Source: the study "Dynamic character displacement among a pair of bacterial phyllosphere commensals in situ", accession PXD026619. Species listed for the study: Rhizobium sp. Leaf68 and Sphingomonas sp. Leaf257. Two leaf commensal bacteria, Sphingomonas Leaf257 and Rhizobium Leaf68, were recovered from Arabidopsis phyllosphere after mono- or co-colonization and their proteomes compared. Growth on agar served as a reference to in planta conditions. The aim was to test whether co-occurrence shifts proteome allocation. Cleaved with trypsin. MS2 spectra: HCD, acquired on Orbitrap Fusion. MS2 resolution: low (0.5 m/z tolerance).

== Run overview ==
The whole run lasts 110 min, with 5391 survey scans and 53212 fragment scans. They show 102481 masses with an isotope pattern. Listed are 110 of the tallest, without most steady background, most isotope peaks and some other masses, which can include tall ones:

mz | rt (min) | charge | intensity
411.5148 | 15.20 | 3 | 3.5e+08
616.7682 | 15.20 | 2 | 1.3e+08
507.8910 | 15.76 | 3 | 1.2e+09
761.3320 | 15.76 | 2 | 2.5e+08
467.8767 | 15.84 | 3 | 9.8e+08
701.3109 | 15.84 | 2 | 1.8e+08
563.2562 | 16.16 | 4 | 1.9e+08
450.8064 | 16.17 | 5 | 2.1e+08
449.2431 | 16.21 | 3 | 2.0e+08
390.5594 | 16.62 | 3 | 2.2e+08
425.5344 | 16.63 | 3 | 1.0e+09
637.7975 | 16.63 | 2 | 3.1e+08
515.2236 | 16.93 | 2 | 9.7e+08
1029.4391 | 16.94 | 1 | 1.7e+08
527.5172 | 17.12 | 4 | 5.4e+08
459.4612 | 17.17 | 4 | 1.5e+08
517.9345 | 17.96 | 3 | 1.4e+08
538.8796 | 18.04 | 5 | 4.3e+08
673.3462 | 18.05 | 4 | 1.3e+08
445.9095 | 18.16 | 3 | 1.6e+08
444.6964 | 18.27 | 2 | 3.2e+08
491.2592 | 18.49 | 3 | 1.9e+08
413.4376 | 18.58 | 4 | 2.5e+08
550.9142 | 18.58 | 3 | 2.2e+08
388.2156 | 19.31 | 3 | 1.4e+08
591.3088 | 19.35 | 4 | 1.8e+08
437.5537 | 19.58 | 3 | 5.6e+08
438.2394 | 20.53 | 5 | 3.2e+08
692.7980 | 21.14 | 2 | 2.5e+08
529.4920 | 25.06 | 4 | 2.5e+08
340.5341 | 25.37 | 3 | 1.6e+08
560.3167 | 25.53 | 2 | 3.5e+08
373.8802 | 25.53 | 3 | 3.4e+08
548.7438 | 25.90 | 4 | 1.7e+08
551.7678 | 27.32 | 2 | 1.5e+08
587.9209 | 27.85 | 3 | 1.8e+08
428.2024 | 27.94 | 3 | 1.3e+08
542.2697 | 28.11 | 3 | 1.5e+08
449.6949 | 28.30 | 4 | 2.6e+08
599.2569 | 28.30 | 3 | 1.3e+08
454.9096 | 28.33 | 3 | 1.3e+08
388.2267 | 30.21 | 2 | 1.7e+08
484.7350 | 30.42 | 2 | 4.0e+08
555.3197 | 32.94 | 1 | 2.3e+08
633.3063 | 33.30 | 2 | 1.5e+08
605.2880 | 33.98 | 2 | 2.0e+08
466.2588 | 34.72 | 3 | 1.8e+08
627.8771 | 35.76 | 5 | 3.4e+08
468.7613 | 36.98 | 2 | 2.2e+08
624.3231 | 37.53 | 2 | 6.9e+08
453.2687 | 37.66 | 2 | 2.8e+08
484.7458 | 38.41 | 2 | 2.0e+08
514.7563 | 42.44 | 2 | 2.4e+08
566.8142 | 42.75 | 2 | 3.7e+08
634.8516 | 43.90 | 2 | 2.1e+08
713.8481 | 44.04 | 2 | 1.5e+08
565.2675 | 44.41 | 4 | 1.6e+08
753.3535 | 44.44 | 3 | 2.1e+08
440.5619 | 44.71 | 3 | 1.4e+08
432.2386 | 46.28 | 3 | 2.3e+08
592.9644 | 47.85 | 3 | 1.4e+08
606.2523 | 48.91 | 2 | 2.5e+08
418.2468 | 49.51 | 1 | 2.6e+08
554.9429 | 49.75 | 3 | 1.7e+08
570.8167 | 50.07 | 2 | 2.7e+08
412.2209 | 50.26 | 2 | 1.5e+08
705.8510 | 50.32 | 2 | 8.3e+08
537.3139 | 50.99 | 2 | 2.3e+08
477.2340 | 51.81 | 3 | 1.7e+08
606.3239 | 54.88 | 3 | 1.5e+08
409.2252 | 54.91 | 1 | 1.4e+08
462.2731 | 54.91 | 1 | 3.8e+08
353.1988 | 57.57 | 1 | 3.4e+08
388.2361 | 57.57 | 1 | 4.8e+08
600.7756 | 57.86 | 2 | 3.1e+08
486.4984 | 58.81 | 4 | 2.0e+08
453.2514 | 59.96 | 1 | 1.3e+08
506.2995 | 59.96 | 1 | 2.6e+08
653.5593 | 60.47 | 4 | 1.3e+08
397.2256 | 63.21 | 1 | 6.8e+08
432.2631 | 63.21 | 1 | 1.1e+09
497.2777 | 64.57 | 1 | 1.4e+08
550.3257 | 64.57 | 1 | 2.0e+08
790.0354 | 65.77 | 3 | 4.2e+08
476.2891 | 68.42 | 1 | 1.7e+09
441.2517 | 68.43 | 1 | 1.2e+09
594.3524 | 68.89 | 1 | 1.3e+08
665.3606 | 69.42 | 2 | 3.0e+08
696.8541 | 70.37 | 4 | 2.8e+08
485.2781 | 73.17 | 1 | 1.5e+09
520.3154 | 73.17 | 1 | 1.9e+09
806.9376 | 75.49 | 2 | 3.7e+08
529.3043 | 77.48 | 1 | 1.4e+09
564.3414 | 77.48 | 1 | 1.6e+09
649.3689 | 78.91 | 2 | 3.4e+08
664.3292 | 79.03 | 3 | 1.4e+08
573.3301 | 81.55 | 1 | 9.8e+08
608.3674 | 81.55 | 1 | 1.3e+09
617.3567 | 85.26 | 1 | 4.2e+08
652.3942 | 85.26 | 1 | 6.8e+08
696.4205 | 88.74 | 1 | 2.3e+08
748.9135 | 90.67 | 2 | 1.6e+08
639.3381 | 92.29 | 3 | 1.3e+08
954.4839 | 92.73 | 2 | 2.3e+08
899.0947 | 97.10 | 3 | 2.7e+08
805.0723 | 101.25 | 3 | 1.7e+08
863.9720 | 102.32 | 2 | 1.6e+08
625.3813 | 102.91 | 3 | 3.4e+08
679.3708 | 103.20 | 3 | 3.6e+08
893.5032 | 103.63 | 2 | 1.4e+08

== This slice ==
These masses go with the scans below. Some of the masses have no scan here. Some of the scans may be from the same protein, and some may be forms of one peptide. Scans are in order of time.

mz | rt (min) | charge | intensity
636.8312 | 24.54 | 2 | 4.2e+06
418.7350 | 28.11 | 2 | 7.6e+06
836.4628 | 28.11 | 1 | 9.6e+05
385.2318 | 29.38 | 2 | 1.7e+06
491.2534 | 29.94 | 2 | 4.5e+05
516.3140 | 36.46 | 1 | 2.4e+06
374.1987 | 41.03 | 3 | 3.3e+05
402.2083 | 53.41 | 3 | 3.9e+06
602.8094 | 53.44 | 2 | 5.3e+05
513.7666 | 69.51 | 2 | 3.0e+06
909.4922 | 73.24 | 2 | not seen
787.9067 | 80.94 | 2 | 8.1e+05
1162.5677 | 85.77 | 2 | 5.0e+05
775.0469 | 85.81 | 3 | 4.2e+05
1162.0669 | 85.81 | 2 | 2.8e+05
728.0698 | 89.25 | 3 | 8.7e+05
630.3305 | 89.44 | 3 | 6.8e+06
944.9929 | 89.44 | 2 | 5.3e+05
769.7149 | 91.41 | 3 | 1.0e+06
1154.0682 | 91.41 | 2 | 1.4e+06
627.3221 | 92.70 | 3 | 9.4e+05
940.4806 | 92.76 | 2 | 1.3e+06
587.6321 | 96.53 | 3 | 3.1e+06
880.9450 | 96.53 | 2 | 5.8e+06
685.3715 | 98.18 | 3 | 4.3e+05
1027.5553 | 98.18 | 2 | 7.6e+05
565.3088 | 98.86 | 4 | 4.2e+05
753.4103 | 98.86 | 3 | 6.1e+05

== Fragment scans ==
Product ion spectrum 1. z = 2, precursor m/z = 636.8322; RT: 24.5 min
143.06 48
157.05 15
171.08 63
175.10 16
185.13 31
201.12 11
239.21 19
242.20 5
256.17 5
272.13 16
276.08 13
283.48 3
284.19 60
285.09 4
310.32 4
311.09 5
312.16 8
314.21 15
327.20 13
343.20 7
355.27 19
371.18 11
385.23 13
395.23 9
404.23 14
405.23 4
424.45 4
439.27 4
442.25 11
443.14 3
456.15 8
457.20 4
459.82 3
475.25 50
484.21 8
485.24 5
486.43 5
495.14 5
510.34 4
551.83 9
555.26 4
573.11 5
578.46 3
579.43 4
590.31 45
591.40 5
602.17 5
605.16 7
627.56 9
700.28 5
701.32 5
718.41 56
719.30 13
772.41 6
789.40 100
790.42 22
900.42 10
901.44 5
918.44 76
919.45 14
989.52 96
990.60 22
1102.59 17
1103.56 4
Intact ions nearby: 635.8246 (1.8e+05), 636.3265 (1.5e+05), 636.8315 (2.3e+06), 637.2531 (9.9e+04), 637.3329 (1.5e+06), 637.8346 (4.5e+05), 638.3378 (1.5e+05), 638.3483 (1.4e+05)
Assignments:
143.06	a2
157.05	y1-H2O
171.08	b2
175.10	y1
256.17	a3
284.19	b3
327.20	a4
355.27	b4
395.23	y9²⁺
404.23	y4
405.23	y4 isotope
459.82	y10²⁺
475.25	y5
484.21	b5
551.83	y12²⁺
555.26	b6
700.28	y8-H2O
701.32	y8-NH3
718.41	y8
719.30	y8 isotope
772.41	y9-NH3
789.40	y9
790.42	y9 isotope
900.42	y10-H2O
918.44	y10
919.45	y10 isotope
989.52	y11
990.60	y11 isotope
1102.59	y12
1103.56	y12 isotope
Putative IDs: {"AVLAEAGGEAGTAR": 0.99}

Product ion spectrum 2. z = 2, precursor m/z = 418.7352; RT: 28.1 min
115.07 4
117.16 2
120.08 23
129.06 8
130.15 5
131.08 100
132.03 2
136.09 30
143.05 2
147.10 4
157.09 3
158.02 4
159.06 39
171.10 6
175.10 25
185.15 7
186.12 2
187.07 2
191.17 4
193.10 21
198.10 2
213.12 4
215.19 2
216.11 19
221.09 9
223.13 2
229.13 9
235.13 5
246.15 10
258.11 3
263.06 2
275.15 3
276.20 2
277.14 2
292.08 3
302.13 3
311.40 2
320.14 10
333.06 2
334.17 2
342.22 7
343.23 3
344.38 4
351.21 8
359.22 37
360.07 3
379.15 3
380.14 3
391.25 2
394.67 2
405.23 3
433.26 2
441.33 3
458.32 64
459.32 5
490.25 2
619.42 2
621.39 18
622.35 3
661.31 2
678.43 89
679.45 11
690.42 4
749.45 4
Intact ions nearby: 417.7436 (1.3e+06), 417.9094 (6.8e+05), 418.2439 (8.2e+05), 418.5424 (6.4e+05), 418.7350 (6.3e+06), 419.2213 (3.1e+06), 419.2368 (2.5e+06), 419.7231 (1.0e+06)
Assignments:
120.08	imm. F
131.08	a2
157.09	y1-H2O
159.06	b2
175.10	y1
215.19	y2-NH3
359.22	b4
360.07	b4 isotope
379.15	y3
458.32	b5
459.32	b5 isotope
678.43	y6
679.45	y6 isotope
749.45	y7
Putative IDs: {"SALSVFGR": 0.85}

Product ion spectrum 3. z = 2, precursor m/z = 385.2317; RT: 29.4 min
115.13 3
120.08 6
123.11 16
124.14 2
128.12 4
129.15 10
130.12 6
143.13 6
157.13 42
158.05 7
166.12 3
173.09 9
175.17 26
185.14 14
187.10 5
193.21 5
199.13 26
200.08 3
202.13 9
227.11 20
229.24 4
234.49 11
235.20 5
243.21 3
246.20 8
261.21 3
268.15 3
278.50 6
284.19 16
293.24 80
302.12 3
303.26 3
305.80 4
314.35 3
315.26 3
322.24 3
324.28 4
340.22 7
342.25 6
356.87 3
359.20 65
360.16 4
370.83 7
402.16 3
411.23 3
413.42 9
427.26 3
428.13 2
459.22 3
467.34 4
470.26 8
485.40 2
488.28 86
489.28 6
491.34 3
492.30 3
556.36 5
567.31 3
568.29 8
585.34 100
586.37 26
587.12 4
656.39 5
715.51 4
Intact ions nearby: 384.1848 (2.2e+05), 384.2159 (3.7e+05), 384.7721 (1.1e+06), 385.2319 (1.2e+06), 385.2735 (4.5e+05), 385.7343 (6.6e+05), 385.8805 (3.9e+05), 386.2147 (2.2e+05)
Assignments:
157.13	a2 or y1-H2O
175.17	y1
185.14	b2
246.20	y2
284.19	y5-H2O²⁺
293.24	y5²⁺
342.25	y3-NH3
359.20	y3
360.16	y3 isotope
411.23	b4
470.26	y4-H2O
488.28	y4
489.28	y4 isotope
568.29	y5-NH3
585.34	y5
586.37	y5 isotope
656.39	y6
Putative IDs: {"LAPELAR": 0.65, "IAPELAR": 0.30}
Mass alone cannot separate the I and L versions.

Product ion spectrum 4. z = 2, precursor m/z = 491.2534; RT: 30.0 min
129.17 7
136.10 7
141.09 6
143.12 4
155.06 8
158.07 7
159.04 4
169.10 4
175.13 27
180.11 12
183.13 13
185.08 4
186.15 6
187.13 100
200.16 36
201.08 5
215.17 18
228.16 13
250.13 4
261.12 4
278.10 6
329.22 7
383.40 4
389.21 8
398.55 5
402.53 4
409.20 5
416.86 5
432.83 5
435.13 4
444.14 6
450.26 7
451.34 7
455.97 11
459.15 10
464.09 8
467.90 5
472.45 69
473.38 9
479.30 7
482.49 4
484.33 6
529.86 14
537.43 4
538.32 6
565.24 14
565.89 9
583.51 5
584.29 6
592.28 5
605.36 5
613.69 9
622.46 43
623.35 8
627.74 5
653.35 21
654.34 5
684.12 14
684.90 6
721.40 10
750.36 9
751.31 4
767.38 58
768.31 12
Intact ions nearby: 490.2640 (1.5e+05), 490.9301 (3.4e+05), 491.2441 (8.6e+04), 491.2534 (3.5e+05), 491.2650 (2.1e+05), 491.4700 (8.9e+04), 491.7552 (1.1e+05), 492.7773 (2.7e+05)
Assignments: -
Putative IDs: no reliable match

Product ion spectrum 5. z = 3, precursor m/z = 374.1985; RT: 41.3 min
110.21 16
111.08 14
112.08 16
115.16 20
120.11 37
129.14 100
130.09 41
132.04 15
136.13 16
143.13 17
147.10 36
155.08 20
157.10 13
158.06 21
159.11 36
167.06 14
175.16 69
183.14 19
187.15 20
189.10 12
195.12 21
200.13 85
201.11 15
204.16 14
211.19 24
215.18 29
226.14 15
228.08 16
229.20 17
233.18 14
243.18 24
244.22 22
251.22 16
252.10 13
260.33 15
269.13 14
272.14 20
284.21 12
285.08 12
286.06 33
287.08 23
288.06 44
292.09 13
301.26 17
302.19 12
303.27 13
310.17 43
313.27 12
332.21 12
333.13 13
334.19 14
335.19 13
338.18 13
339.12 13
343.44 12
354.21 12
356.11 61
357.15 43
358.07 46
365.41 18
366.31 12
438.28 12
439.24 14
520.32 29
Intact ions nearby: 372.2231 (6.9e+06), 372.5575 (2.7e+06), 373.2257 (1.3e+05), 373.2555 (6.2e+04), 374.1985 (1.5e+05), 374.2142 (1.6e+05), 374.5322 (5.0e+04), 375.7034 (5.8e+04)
Assignments:
120.11	imm. F
129.14	y1-H2O
147.10	y1
159.11	imm. W
301.26	b2
438.28	b8²⁺
Putative IDs: {"NWADFLGAVK": 0.60}

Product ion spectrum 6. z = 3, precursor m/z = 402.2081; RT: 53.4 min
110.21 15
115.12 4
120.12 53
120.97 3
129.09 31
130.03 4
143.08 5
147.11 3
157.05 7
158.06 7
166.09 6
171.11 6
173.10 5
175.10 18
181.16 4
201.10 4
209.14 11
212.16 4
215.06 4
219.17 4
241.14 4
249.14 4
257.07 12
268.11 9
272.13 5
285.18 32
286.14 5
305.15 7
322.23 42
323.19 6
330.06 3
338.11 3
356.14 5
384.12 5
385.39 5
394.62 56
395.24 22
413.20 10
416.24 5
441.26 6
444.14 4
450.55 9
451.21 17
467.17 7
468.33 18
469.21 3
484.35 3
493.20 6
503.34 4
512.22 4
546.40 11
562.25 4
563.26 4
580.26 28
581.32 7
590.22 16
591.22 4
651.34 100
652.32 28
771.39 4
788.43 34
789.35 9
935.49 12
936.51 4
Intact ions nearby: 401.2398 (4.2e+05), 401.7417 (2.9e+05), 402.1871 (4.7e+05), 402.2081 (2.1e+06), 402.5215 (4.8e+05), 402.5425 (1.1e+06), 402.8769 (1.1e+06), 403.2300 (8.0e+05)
Assignments:
110.21	imm. H
120.12	imm. F
143.08	a2
171.11	b2
175.10	y1
209.14	b4²⁺
305.15	y2-NH3
322.23	y2
394.62	y6²⁺
451.21	y3
468.33	y7²⁺
546.40	y9²⁺
562.25	y4-H2O
563.26	y4-NH3
580.26	y4
581.32	y4 isotope
651.34	y5
652.32	y5 isotope
771.39	y6-NH3
788.43	y6
789.35	y6 isotope
935.49	y7
936.51	y7 isotope
Putative IDs: {"LGVFHAEEFR": 0.99}

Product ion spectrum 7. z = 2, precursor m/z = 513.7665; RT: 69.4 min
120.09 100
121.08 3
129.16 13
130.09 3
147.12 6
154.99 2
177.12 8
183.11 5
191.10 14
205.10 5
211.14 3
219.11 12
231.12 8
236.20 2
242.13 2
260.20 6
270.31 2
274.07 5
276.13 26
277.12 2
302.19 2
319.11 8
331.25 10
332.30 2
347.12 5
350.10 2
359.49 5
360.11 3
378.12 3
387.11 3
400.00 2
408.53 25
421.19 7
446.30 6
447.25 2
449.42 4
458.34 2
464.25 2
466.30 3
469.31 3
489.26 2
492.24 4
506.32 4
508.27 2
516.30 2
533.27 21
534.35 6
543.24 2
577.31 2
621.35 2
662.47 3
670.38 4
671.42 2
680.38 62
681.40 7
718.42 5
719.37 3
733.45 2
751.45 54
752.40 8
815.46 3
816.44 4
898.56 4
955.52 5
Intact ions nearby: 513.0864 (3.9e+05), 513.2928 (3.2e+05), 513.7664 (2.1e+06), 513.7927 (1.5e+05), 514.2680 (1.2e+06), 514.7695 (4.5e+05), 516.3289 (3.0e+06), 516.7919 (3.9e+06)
Assignments:
120.09	imm. F
129.16	b2 or y1-H2O
147.12	y1
260.20	y2
276.13	b3
319.11	a4
331.25	y3
347.12	b4
446.30	y4
447.25	y4 isotope
466.30	a5
533.27	y5
534.35	y5 isotope
680.38	y6
681.40	y6 isotope
751.45	y7
752.40	y7 isotope
898.56	y8
955.52	y9
Putative IDs: {"AGFAFSDALK": 0.99}

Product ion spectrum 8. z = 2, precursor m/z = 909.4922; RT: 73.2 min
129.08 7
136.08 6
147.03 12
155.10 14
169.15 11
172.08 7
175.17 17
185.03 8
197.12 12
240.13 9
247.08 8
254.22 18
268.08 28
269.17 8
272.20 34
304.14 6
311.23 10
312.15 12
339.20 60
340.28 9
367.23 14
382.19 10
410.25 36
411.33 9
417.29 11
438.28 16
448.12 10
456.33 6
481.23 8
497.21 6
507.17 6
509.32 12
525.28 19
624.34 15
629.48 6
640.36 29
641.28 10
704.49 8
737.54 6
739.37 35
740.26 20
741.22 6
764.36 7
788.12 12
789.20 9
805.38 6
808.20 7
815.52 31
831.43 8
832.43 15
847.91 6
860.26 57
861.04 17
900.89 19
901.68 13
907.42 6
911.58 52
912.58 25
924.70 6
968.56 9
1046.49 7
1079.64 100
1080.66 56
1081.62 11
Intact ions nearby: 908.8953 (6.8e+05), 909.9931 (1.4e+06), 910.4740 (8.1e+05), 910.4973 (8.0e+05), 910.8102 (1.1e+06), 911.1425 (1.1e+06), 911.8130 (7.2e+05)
Assignments:
169.15	a2
175.17	y1
197.12	b2
254.22	b3
304.14	y2
339.20	a4
367.23	b4
410.25	a5
417.29	y3
438.28	b5
456.33	y9²⁺
481.23	a6
509.32	b6
624.34	b7
629.48	y5
739.37	b8
740.26	b8 isotope
860.26	y18²⁺
907.42	b10
911.58	y9
912.58	y9 isotope
1079.64	y11
1080.66	y11 isotope
Putative IDs: {"VPGLAADDPAPGGAIVLER": 0.99}

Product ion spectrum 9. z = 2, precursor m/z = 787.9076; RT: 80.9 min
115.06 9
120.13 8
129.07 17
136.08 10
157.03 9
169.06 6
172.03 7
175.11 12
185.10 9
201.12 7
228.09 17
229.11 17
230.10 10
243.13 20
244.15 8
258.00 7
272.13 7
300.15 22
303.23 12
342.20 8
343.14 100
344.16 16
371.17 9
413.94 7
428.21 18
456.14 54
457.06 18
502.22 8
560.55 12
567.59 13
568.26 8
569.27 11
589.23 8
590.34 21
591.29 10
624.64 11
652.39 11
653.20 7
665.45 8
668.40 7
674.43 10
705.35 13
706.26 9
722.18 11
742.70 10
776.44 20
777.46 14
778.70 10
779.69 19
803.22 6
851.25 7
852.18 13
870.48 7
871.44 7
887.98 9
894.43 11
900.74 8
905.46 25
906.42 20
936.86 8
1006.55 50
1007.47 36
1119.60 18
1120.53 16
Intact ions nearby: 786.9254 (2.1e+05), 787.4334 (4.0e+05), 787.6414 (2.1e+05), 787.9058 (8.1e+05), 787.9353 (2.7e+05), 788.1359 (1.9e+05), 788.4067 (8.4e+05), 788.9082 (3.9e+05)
Assignments:
115.06	b1
157.03	y1-H2O
175.11	y1
228.09	b2
303.23	y2
343.14	b3
428.21	a4
456.14	b4
457.06	b4 isotope
560.55	y10²⁺
569.27	b5
590.34	y5
591.29	y5 isotope
652.39	b6-H2O
665.45	y12-H2O²⁺
674.43	y12²⁺
705.35	y6
776.44	y7
870.48	b8
905.46	y8
1006.55	y9
1007.47	y9 isotope
1119.60	y10
1120.53	y10 isotope
Putative IDs: {"[Carbamyl]-AIDILTEADASEKR": 0.90}

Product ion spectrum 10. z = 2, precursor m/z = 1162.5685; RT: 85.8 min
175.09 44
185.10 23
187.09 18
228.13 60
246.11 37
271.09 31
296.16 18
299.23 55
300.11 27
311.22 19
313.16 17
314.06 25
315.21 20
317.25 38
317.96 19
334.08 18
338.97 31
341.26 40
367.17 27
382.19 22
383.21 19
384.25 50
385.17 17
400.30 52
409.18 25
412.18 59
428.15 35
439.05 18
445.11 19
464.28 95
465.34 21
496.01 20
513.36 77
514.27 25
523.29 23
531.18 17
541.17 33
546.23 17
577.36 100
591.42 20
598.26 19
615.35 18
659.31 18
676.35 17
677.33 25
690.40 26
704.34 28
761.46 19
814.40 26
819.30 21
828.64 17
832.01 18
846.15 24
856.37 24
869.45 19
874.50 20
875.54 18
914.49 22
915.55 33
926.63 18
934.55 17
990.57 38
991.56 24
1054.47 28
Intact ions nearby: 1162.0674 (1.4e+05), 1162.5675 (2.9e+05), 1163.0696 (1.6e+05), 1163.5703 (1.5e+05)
Assignments:
175.09	y1
228.13	b3
246.11	y2
299.23	y3-H2O
313.16	a4
317.25	y3
341.26	b4
384.25	a5
412.18	b5
464.28	y4
465.34	y4 isotope
523.29	b6-H2O
541.17	b6
577.36	y5
676.35	a7
690.40	y6
704.34	b7
761.46	b8
819.30	y7
856.37	b9-H2O
874.50	b9
990.57	y9
991.56	y9 isotope
Putative IDs: {"GGILAEYGLSDEQGNEIIM[Oxidation]AAR selected as M+1": 0.99}

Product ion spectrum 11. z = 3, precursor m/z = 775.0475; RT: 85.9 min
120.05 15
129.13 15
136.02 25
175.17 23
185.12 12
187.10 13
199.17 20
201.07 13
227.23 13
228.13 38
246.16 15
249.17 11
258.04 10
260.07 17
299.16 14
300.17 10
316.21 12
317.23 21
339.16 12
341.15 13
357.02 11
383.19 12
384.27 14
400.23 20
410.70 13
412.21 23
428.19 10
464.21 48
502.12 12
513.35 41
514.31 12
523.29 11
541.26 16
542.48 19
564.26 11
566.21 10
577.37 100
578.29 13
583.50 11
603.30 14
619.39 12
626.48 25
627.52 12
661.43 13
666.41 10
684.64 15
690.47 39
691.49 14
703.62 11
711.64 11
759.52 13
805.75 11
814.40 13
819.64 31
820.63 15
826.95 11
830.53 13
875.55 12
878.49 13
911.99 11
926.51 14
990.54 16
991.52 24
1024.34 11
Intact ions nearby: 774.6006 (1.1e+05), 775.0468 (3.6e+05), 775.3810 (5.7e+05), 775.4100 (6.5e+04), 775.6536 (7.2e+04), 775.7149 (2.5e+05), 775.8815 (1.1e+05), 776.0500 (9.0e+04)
Assignments:
136.02	imm. Y
175.17	y1
228.13	b3
246.16	y2
317.23	y3
384.27	a5
412.21	b5
464.21	y4
513.35	a6
523.29	b6-H2O
541.26	b6
577.37	y5
578.29	y5 isotope
603.30	b12²⁺
690.47	y6
691.49	y6 isotope
819.64	y7
820.63	y7 isotope
990.54	y9
Putative IDs: {"GGILAEYGLSDEQGNEIIM[Oxidation]AAR": 0.99}

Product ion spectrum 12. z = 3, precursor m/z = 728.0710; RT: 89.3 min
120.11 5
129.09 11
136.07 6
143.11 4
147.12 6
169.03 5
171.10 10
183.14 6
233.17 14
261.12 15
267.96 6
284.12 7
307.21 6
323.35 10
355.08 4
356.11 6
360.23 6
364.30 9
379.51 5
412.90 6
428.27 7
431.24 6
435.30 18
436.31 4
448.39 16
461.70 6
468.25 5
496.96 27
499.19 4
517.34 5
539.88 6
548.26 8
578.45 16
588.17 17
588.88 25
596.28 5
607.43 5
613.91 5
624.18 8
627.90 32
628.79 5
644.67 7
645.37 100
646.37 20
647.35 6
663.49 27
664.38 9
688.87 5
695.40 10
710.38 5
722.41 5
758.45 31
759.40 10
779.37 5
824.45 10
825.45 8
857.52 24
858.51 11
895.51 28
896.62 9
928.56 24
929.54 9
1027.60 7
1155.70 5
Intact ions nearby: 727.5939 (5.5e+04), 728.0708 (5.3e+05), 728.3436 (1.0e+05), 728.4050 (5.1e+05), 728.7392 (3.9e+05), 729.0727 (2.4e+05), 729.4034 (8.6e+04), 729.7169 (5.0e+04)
Assignments:
129.09	y1-H2O
136.07	imm. Y
147.12	y1
307.21	y2
323.35	y6²⁺
364.30	y3
412.90	b8²⁺
428.27	b4
435.30	y4
436.31	y4 isotope
448.39	b9²⁺
496.96	b10²⁺
548.26	y5
578.45	b11²⁺ or b6-H2O
596.28	b6
627.90	b12²⁺
644.67	y12²⁺
645.37	y6
646.37	y6 isotope
663.49	b13²⁺
695.40	b7
758.45	y7
759.40	y7 isotope
824.45	b8
857.52	y8
858.51	y8 isotope
895.51	b9
896.62	b9 isotope
928.56	y9
929.54	y9 isotope
1155.70	b11
Putative IDs: {"KLADPAVEAPYVAVLPIAGC[Carbamidomethyl]K": 0.99}

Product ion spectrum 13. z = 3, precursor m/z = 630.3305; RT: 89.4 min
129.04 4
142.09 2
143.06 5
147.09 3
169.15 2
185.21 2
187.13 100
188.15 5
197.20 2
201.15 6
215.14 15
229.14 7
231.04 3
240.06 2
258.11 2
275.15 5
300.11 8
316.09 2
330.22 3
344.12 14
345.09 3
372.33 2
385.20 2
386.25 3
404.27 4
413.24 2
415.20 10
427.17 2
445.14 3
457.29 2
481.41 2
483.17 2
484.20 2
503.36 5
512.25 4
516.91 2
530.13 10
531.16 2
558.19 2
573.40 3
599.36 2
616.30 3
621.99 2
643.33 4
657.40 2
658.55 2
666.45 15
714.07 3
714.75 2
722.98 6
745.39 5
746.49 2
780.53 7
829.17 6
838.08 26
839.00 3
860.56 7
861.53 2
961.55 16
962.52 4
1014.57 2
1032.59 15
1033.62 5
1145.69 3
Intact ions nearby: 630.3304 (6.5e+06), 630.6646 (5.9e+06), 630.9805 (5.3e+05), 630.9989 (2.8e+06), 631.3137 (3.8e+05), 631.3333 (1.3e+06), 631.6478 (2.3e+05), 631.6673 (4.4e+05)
Assignments:
147.09	y1
187.13	a2
215.14	b2
275.15	y2
330.22	b3
386.25	y3-H2O
404.27	y3
415.20	y11-H2O³⁺ or y11-NH3³⁺
445.14	b4
481.41	y8²⁺
503.36	y4
616.30	y5
657.40	y12-H2O²⁺
666.45	y12²⁺
722.98	y13²⁺
745.39	y6
746.49	y6 isotope
780.53	y14²⁺
838.08	y15²⁺
860.56	y7
861.53	y7 isotope
961.55	y8
962.52	y8 isotope
1014.57	y9-H2O
1032.59	y9
1033.62	y9 isotope
1145.69	y10
Putative IDs: {"TLDDLADLATDELVEKK": 0.99}

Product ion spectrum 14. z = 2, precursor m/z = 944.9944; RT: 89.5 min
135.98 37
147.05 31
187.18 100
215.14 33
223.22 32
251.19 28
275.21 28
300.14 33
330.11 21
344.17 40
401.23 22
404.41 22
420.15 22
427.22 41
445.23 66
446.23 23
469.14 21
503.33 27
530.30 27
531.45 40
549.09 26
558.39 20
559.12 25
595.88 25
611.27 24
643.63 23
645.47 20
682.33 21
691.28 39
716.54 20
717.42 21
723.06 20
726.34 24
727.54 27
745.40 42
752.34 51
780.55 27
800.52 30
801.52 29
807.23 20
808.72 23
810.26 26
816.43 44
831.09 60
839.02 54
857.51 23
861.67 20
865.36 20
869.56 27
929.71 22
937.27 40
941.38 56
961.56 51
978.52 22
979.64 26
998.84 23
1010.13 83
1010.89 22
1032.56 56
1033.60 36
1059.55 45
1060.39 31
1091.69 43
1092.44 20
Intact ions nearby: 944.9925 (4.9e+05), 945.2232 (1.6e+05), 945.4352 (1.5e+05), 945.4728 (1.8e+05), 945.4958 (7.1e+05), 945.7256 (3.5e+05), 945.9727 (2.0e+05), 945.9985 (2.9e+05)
Same neutral mass as scan 13, in a different charge state and at about the same time. Shared peaks include scan 13's y1, y2, y4, y6, y8, y9, y13²⁺ and y14²⁺.
Assignments:
147.05	y1
187.18	a2
215.14	b2
275.21	y2
330.11	b3
427.22	b4-H2O
445.23	b4
446.23	b4 isotope
503.33	y4
530.30	a5
558.39	b5
611.27	b6-H2O
723.06	y13²⁺
726.34	b7-H2O
745.40	y6
780.55	y14²⁺
857.51	b8
961.56	y8
1032.56	y9
1033.60	y9 isotope
Putative IDs: {"TLDDLADLATDELVEKK": 0.99}

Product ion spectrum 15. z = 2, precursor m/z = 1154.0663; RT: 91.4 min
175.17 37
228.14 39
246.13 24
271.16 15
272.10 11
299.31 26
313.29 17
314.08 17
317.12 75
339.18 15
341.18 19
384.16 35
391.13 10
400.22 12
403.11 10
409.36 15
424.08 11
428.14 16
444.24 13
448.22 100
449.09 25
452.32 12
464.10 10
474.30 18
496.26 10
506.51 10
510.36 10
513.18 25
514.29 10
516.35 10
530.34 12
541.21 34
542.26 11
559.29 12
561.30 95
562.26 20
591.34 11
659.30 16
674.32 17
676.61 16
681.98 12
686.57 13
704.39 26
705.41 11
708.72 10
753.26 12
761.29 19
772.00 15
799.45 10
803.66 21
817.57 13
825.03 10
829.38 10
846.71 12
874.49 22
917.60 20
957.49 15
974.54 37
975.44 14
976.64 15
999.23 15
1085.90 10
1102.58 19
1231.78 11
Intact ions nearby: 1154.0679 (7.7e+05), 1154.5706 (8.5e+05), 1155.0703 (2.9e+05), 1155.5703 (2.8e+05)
Relative to scan 11, this peptide measures about 16.00 Da lighter. Recurring here: scan 11's b3, b6, y1, y2 and y3. Moved by the same mass: scan 11's y4 to 448.22, y5 to 561.30, y6 to 674.32, y9 to 974.54.
Assignments:
175.17	y1
228.14	b3
246.13	y2
313.29	a4
317.12	y3
341.18	b4
448.22	y4
449.09	y4 isotope
541.21	b6
542.26	b6 isotope
561.30	y5
562.26	y5 isotope
674.32	y6
704.39	b7
705.41	b7 isotope
761.29	b8
874.49	b9
917.60	y8
957.49	y9-NH3
974.54	y9
975.44	y9 isotope
1102.58	y10
Putative IDs: {"GGILAEYGLSDEQGNEIIMAAR": 0.99}

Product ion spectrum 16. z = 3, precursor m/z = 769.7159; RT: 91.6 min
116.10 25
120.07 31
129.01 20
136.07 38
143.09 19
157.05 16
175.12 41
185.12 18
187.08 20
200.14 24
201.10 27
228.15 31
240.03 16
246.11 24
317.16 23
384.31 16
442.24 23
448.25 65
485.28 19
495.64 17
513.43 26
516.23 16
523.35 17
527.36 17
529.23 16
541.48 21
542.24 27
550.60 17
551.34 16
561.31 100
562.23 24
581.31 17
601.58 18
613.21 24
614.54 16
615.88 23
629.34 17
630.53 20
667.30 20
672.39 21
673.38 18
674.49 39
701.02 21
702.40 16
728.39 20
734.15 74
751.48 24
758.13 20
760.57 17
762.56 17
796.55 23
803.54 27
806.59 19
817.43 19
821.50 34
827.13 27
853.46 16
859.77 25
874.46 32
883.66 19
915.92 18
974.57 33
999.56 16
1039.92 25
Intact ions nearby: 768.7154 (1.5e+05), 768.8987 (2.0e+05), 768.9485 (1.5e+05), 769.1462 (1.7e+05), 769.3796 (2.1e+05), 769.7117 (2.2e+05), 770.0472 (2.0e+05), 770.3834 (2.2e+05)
The same neutral mass as scan 15, at another charge and at about the same time. Shared peaks include scan 15's b9, y1, y2, y3, y4, y5, y6 and y9.
Assignments:
136.07	imm. Y
175.12	y1
200.14	a3
228.15	b3
246.11	y2
317.16	y3
384.31	a5
448.25	y4
561.31	y5
562.23	y5 isotope
667.30	b13²⁺
674.49	y6
803.54	y7
817.43	b16²⁺
874.46	b9
974.57	y9
Putative IDs: {"GGILAEYGLSDEQGNEIIMAAR": 0.99}

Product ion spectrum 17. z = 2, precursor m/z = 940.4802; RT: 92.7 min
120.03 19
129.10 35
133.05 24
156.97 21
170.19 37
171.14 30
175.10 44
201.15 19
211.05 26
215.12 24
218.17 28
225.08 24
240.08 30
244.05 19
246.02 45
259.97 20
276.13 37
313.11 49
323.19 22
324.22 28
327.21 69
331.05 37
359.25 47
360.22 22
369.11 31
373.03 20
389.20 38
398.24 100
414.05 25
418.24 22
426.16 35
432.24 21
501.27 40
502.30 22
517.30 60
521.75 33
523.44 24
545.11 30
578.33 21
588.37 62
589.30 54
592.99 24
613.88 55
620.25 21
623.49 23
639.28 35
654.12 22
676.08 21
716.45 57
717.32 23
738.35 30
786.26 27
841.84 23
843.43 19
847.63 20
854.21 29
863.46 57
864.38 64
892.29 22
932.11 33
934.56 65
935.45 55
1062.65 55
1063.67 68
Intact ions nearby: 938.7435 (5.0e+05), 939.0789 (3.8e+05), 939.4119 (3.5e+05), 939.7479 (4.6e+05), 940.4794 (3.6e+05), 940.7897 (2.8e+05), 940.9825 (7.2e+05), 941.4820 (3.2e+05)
Assignments:
120.03	imm. F
129.10	a2
175.10	y1
276.13	y2
313.11	b4
389.20	y3
398.24	a5
426.16	b5
517.30	y4
588.37	y5
716.45	y6
717.32	y6 isotope
863.46	y7
934.56	y8
1062.65	y9
Putative IDs: {"GVVGLC[Carbamidomethyl]TMQAFQAQLTR": 0.99}

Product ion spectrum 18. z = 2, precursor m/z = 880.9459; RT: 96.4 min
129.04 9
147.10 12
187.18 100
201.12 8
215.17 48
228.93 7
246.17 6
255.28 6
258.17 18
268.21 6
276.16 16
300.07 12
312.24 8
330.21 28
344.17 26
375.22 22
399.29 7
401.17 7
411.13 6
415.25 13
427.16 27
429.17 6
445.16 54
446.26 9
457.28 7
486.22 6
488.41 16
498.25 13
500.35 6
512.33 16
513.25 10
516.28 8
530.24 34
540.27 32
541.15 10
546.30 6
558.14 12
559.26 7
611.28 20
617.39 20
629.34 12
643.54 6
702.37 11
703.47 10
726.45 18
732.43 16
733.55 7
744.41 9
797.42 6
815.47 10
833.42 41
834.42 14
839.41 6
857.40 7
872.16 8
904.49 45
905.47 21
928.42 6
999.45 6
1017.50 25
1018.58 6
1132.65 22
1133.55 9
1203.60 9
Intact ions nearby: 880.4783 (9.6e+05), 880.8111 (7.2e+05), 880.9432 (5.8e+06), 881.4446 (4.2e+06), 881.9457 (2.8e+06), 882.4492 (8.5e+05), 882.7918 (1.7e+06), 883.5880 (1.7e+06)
Relative to scan 13, this peptide measures about 128.09 Da lighter. Shared peaks include scan 13's b2, b3, b4 and y1. Moved by the same mass: scan 13's y3 to 276.16 (y2 here), y4 to 375.22 (y3 here), y5 to 488.41 (y4 here), y6 to 617.39 (y5 here), y7 to 732.43 (y6 here).
Assignments:
129.04	y1-H2O
147.10	y1
187.18	a2
215.17	b2
258.17	y2-H2O
276.16	y2
312.24	b3-H2O
330.21	b3
375.22	y3
427.16	b4-H2O
445.16	b4
446.26	b4 isotope
488.41	y4
500.35	y9-H2O²⁺
530.24	a5
540.27	b5-H2O
541.15	b5-H2O isotope
611.28	b6-H2O
617.39	y5
629.34	b6
726.45	b7-H2O
732.43	y6
733.55	y6 isotope
744.41	b7
815.47	y7-H2O
833.42	y7
834.42	y7 isotope
839.41	b8-H2O
857.40	b8
872.16	precursor-H2O²⁺
904.49	y8
905.47	y8 isotope
928.42	b9
999.45	y9-H2O
1017.50	y9
1018.58	y9 isotope
1132.65	y10
1133.55	y10 isotope
1203.60	y11
Putative IDs: {"TLDDLADLATDELVEK": 0.99}

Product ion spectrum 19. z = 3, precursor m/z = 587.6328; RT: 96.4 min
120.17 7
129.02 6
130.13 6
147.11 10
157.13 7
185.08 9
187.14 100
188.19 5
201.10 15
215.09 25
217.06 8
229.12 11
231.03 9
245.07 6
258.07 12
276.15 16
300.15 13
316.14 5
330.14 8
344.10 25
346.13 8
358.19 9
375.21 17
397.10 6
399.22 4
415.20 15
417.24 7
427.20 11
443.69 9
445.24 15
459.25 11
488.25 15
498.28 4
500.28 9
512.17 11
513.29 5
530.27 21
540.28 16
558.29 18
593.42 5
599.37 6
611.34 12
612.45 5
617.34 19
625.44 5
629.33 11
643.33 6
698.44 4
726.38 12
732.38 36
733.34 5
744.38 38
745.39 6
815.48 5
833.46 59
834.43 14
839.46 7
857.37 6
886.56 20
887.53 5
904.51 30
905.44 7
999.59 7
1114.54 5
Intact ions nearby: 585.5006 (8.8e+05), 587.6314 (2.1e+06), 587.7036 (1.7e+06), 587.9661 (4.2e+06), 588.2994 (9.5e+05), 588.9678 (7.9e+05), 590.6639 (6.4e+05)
Same neutral mass as scan 18, in a different charge state and at about the same time. Recurring here: that scan's y1, y2, y3, y4, y5, y6, y7 and y8.
Assignments:
129.02	y1-H2O
130.13	y1-NH3
147.11	y1
187.14	a2
215.09	b2
258.07	y2-H2O
276.15	y2
330.14	b3
358.19	y3-NH3
375.21	y3
427.20	b4-H2O
443.69	y8-H2O²⁺
445.24	b4
488.25	y4
500.28	y9-H2O²⁺
530.27	a5
540.28	b5-H2O
558.29	b5
593.42	y11-H2O²⁺
599.37	y5-H2O
611.34	b6-H2O
612.45	b6-H2O isotope
617.34	y5
629.33	b6
726.38	b7-H2O
732.38	y6
733.34	y6 isotope
744.38	b7
745.39	b7 isotope
815.48	y7-H2O
833.46	y7
834.43	y7 isotope
839.46	b8-H2O
857.37	b8
904.51	y8
905.44	y8 isotope
999.59	y9-H2O
1114.54	y10-H2O
Putative IDs: {"TLDDLADLATDELVEK": 0.99}

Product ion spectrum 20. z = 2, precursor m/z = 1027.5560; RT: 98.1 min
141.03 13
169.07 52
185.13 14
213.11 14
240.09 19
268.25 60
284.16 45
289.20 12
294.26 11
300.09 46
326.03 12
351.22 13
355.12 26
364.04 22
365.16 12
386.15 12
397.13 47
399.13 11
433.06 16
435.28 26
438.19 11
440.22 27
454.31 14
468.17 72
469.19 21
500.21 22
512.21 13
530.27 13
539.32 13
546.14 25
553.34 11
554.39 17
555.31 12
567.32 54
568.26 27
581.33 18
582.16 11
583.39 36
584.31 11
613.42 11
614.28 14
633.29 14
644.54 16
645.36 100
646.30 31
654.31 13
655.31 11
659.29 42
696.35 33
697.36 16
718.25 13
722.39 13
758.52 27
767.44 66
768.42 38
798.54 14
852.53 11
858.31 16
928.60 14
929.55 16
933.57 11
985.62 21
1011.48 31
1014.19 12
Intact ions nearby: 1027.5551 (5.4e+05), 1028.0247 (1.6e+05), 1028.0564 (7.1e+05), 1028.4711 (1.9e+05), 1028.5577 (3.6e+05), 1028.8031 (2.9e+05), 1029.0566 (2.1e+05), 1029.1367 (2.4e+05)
Compared with scan 12, this peptide measures about 128.09 Da lighter. The peaks in common include that scan's y3, y4, y6, y7, y9 and y12²⁺. Shifted by that mass: that scan's b4 to 300.09 (b3 here), b6 to 468.17 (b5 here), b7 to 567.32 (b6 here), b8 to 696.35 (b7 here), b9 to 767.44 (b8 here).
Assignments:
185.13	b2
289.20	y2-H2O
300.09	b3
364.04	y3
397.13	b4
435.28	y4
440.22	a5
468.17	b5
469.19	b5 isotope
530.27	y5-H2O
539.32	a6
567.32	b6
568.26	b6 isotope
644.54	y12²⁺
645.36	y6
646.30	y6 isotope
696.35	b7
697.36	b7 isotope
758.52	y7
767.44	b8
768.42	b8 isotope
928.60	y9
Putative IDs: {"LADPAVEAPYVAVLPIAGC[Carbamidomethyl]K": 0.99}

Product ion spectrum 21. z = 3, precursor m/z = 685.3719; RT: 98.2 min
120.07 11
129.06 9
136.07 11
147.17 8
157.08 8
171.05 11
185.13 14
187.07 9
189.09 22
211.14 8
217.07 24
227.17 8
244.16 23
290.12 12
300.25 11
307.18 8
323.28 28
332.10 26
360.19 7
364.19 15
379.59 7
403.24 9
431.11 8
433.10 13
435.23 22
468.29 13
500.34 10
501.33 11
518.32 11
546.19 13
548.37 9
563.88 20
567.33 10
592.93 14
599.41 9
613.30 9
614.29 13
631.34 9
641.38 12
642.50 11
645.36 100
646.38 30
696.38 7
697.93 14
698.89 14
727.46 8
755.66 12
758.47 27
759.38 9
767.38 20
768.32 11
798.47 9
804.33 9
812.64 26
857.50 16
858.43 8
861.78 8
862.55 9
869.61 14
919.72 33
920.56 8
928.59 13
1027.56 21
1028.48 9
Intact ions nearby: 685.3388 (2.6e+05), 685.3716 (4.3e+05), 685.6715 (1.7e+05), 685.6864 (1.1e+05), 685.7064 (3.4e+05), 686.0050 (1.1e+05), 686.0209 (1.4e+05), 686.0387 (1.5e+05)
Same neutral mass as scan 20, in a different charge state and at about the same time. The peaks in common include that scan's b6, b7, b8, y3, y4, y6, y7 and y9.
Assignments:
136.07	imm. Y
147.17	y1
157.08	a2
185.13	b2
290.12	y2-NH3
300.25	b3
307.18	y2
323.28	y6²⁺
364.19	y3
379.59	y7²⁺
435.23	y4
468.29	b5
548.37	y5
563.88	b11²⁺
567.33	b6
599.41	b12²⁺
645.36	y6
646.38	y6 isotope
696.38	b7
758.47	y7
759.38	y7 isotope
767.38	b8
768.32	b8 isotope
857.50	y8
858.43	y8 isotope
928.59	y9
1027.56	b10 or y10
Putative IDs: {"LADPAVEAPYVAVLPIAGC[Carbamidomethyl]K": 0.99}

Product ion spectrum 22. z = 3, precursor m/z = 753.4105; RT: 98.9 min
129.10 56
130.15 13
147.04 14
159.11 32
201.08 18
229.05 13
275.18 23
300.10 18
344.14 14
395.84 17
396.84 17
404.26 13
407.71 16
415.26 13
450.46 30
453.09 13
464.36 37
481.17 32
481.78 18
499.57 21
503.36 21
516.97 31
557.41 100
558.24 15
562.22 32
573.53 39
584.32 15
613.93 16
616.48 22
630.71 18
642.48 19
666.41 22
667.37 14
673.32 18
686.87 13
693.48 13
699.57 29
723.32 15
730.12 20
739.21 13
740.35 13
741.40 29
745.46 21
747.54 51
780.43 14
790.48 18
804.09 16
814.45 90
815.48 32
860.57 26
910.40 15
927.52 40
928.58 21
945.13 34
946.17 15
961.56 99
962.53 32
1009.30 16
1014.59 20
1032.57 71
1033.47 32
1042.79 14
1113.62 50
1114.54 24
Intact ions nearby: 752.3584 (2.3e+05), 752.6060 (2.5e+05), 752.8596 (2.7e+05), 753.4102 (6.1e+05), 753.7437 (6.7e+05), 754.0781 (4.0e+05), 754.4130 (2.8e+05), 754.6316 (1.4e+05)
Relative to scan 14, the neutral mass is about 369.24 Da heavier. The peaks in common include that scan's y1, y2, y4, y6, y8, y9 and y14²⁺. Shifted by that mass: scan 14's b2 to 584.32 (b6 here), b4 to 814.45 (b8 here), b5 to 927.52 (b9 here).
Assignments:
129.10	b2
147.04	y1
275.18	y2
404.26	y3
407.71	b8²⁺
464.36	b9²⁺
503.36	y4
516.97	y9²⁺
557.41	b11²⁺
573.53	y10²⁺
584.32	b6
613.93	b12²⁺
616.48	y5
630.71	y17³⁺ or y11²⁺
666.41	y12²⁺
673.32	y18³⁺
745.46	y6
747.54	precursor-H2O³⁺
780.43	y14²⁺
814.45	b8
815.48	b8 isotope
860.57	y7
927.52	b9
928.58	b9 isotope
945.13	y17²⁺
961.56	y8
962.53	y8 isotope
1009.30	y18²⁺
1014.59	y9-H2O
1032.57	y9
1033.47	y9 isotope
1113.62	b11
1114.54	b11 isotope
Putative IDs: {"AGIKTLDDLADLATDELVEKK": 0.99}

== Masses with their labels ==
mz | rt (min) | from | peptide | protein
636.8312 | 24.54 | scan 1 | AVLAEAGGEAGTAR | a variant or close relative of Histidine-type phosphatase (A0ABU5LLZ3)
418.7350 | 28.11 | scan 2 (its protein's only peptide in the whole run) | SALSVFGR | RepB family plasmid replication initiator protein (A0A7K3VTJ0) (rests on one peptide)
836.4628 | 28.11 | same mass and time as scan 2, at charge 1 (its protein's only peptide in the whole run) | SALSVFGR | RepB family plasmid replication initiator protein (A0A7K3VTJ0) (rests on one peptide)
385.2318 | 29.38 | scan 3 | LAPELAR (I or L uncertain) | Histidine-type phosphatase (A0ABU5LLZ3)
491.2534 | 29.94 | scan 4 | not assigned | -
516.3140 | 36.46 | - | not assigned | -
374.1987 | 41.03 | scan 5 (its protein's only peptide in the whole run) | NWADFLGAVK (uncertain) | Extracellular solute-binding protein (A0A6P0BF39), if the peptide is right (rests on one peptide)
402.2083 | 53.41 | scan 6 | LGVFHAEEFR | Histidine-type phosphatase (A0ABU5LLZ3)
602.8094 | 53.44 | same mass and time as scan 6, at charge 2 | LGVFHAEEFR | Histidine-type phosphatase (A0ABU5LLZ3)
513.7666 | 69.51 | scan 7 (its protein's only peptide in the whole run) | AGFAFSDALK | Cytochrome C (A0A147J685) (rests on one peptide)
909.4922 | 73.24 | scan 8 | VPGLAADDPAPGGAIVLER | Histidine-type phosphatase (A0ABU5LLZ3)
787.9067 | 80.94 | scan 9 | [Carbamyl]-AIDILTEADASEKR | nusA
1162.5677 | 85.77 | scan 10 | GGILAEYGLSDEQGNEIIM[Oxidation]AAR selected as M+1 | nusA
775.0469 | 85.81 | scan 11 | GGILAEYGLSDEQGNEIIM[Oxidation]AAR | nusA
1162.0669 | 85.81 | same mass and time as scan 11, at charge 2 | GGILAEYGLSDEQGNEIIM[Oxidation]AAR | nusA
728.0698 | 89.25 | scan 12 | KLADPAVEAPYVAVLPIAGC[Carbamidomethyl]K | Histidine-type phosphatase (A0ABU5LLZ3)
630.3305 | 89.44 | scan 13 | TLDDLADLATDELVEKK | nusA
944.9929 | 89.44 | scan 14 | TLDDLADLATDELVEKK | nusA
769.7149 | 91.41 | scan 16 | GGILAEYGLSDEQGNEIIMAAR | nusA
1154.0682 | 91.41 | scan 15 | GGILAEYGLSDEQGNEIIMAAR | nusA
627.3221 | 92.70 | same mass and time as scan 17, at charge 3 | GVVGLC[Carbamidomethyl]TMQAFQAQLTR | Histidine-type phosphatase (A0ABU5LLZ3)
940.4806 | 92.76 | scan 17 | GVVGLC[Carbamidomethyl]TMQAFQAQLTR | Histidine-type phosphatase (A0ABU5LLZ3)
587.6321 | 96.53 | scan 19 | TLDDLADLATDELVEK | nusA
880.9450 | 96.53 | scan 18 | TLDDLADLATDELVEK | nusA
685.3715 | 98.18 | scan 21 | LADPAVEAPYVAVLPIAGC[Carbamidomethyl]K | Histidine-type phosphatase (A0ABU5LLZ3)
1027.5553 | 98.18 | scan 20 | LADPAVEAPYVAVLPIAGC[Carbamidomethyl]K | Histidine-type phosphatase (A0ABU5LLZ3)
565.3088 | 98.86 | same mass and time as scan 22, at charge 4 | AGIKTLDDLADLATDELVEKK | nusA
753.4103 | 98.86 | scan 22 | AGIKTLDDLADLATDELVEKK | nusA

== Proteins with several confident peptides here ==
- Scans 1, 3, 6, 8, 12, 17, 20 and 21: 7 peptides of Histidine-type phosphatase (N4G62_01810, A0ABU5LLZ3, Sphingomonas sanguinis) or of its close relatives.
- Scans 9, 10, 11, 13, 14, 15, 16, 18, 19 and 22: 5 peptides of Transcription termination/antitermination protein NusA (nusA, A0ABU5LQP9, Sphingomonas sanguinis). These scans cover residues 341-354, 457-477 and 495-516 of its 538 residues.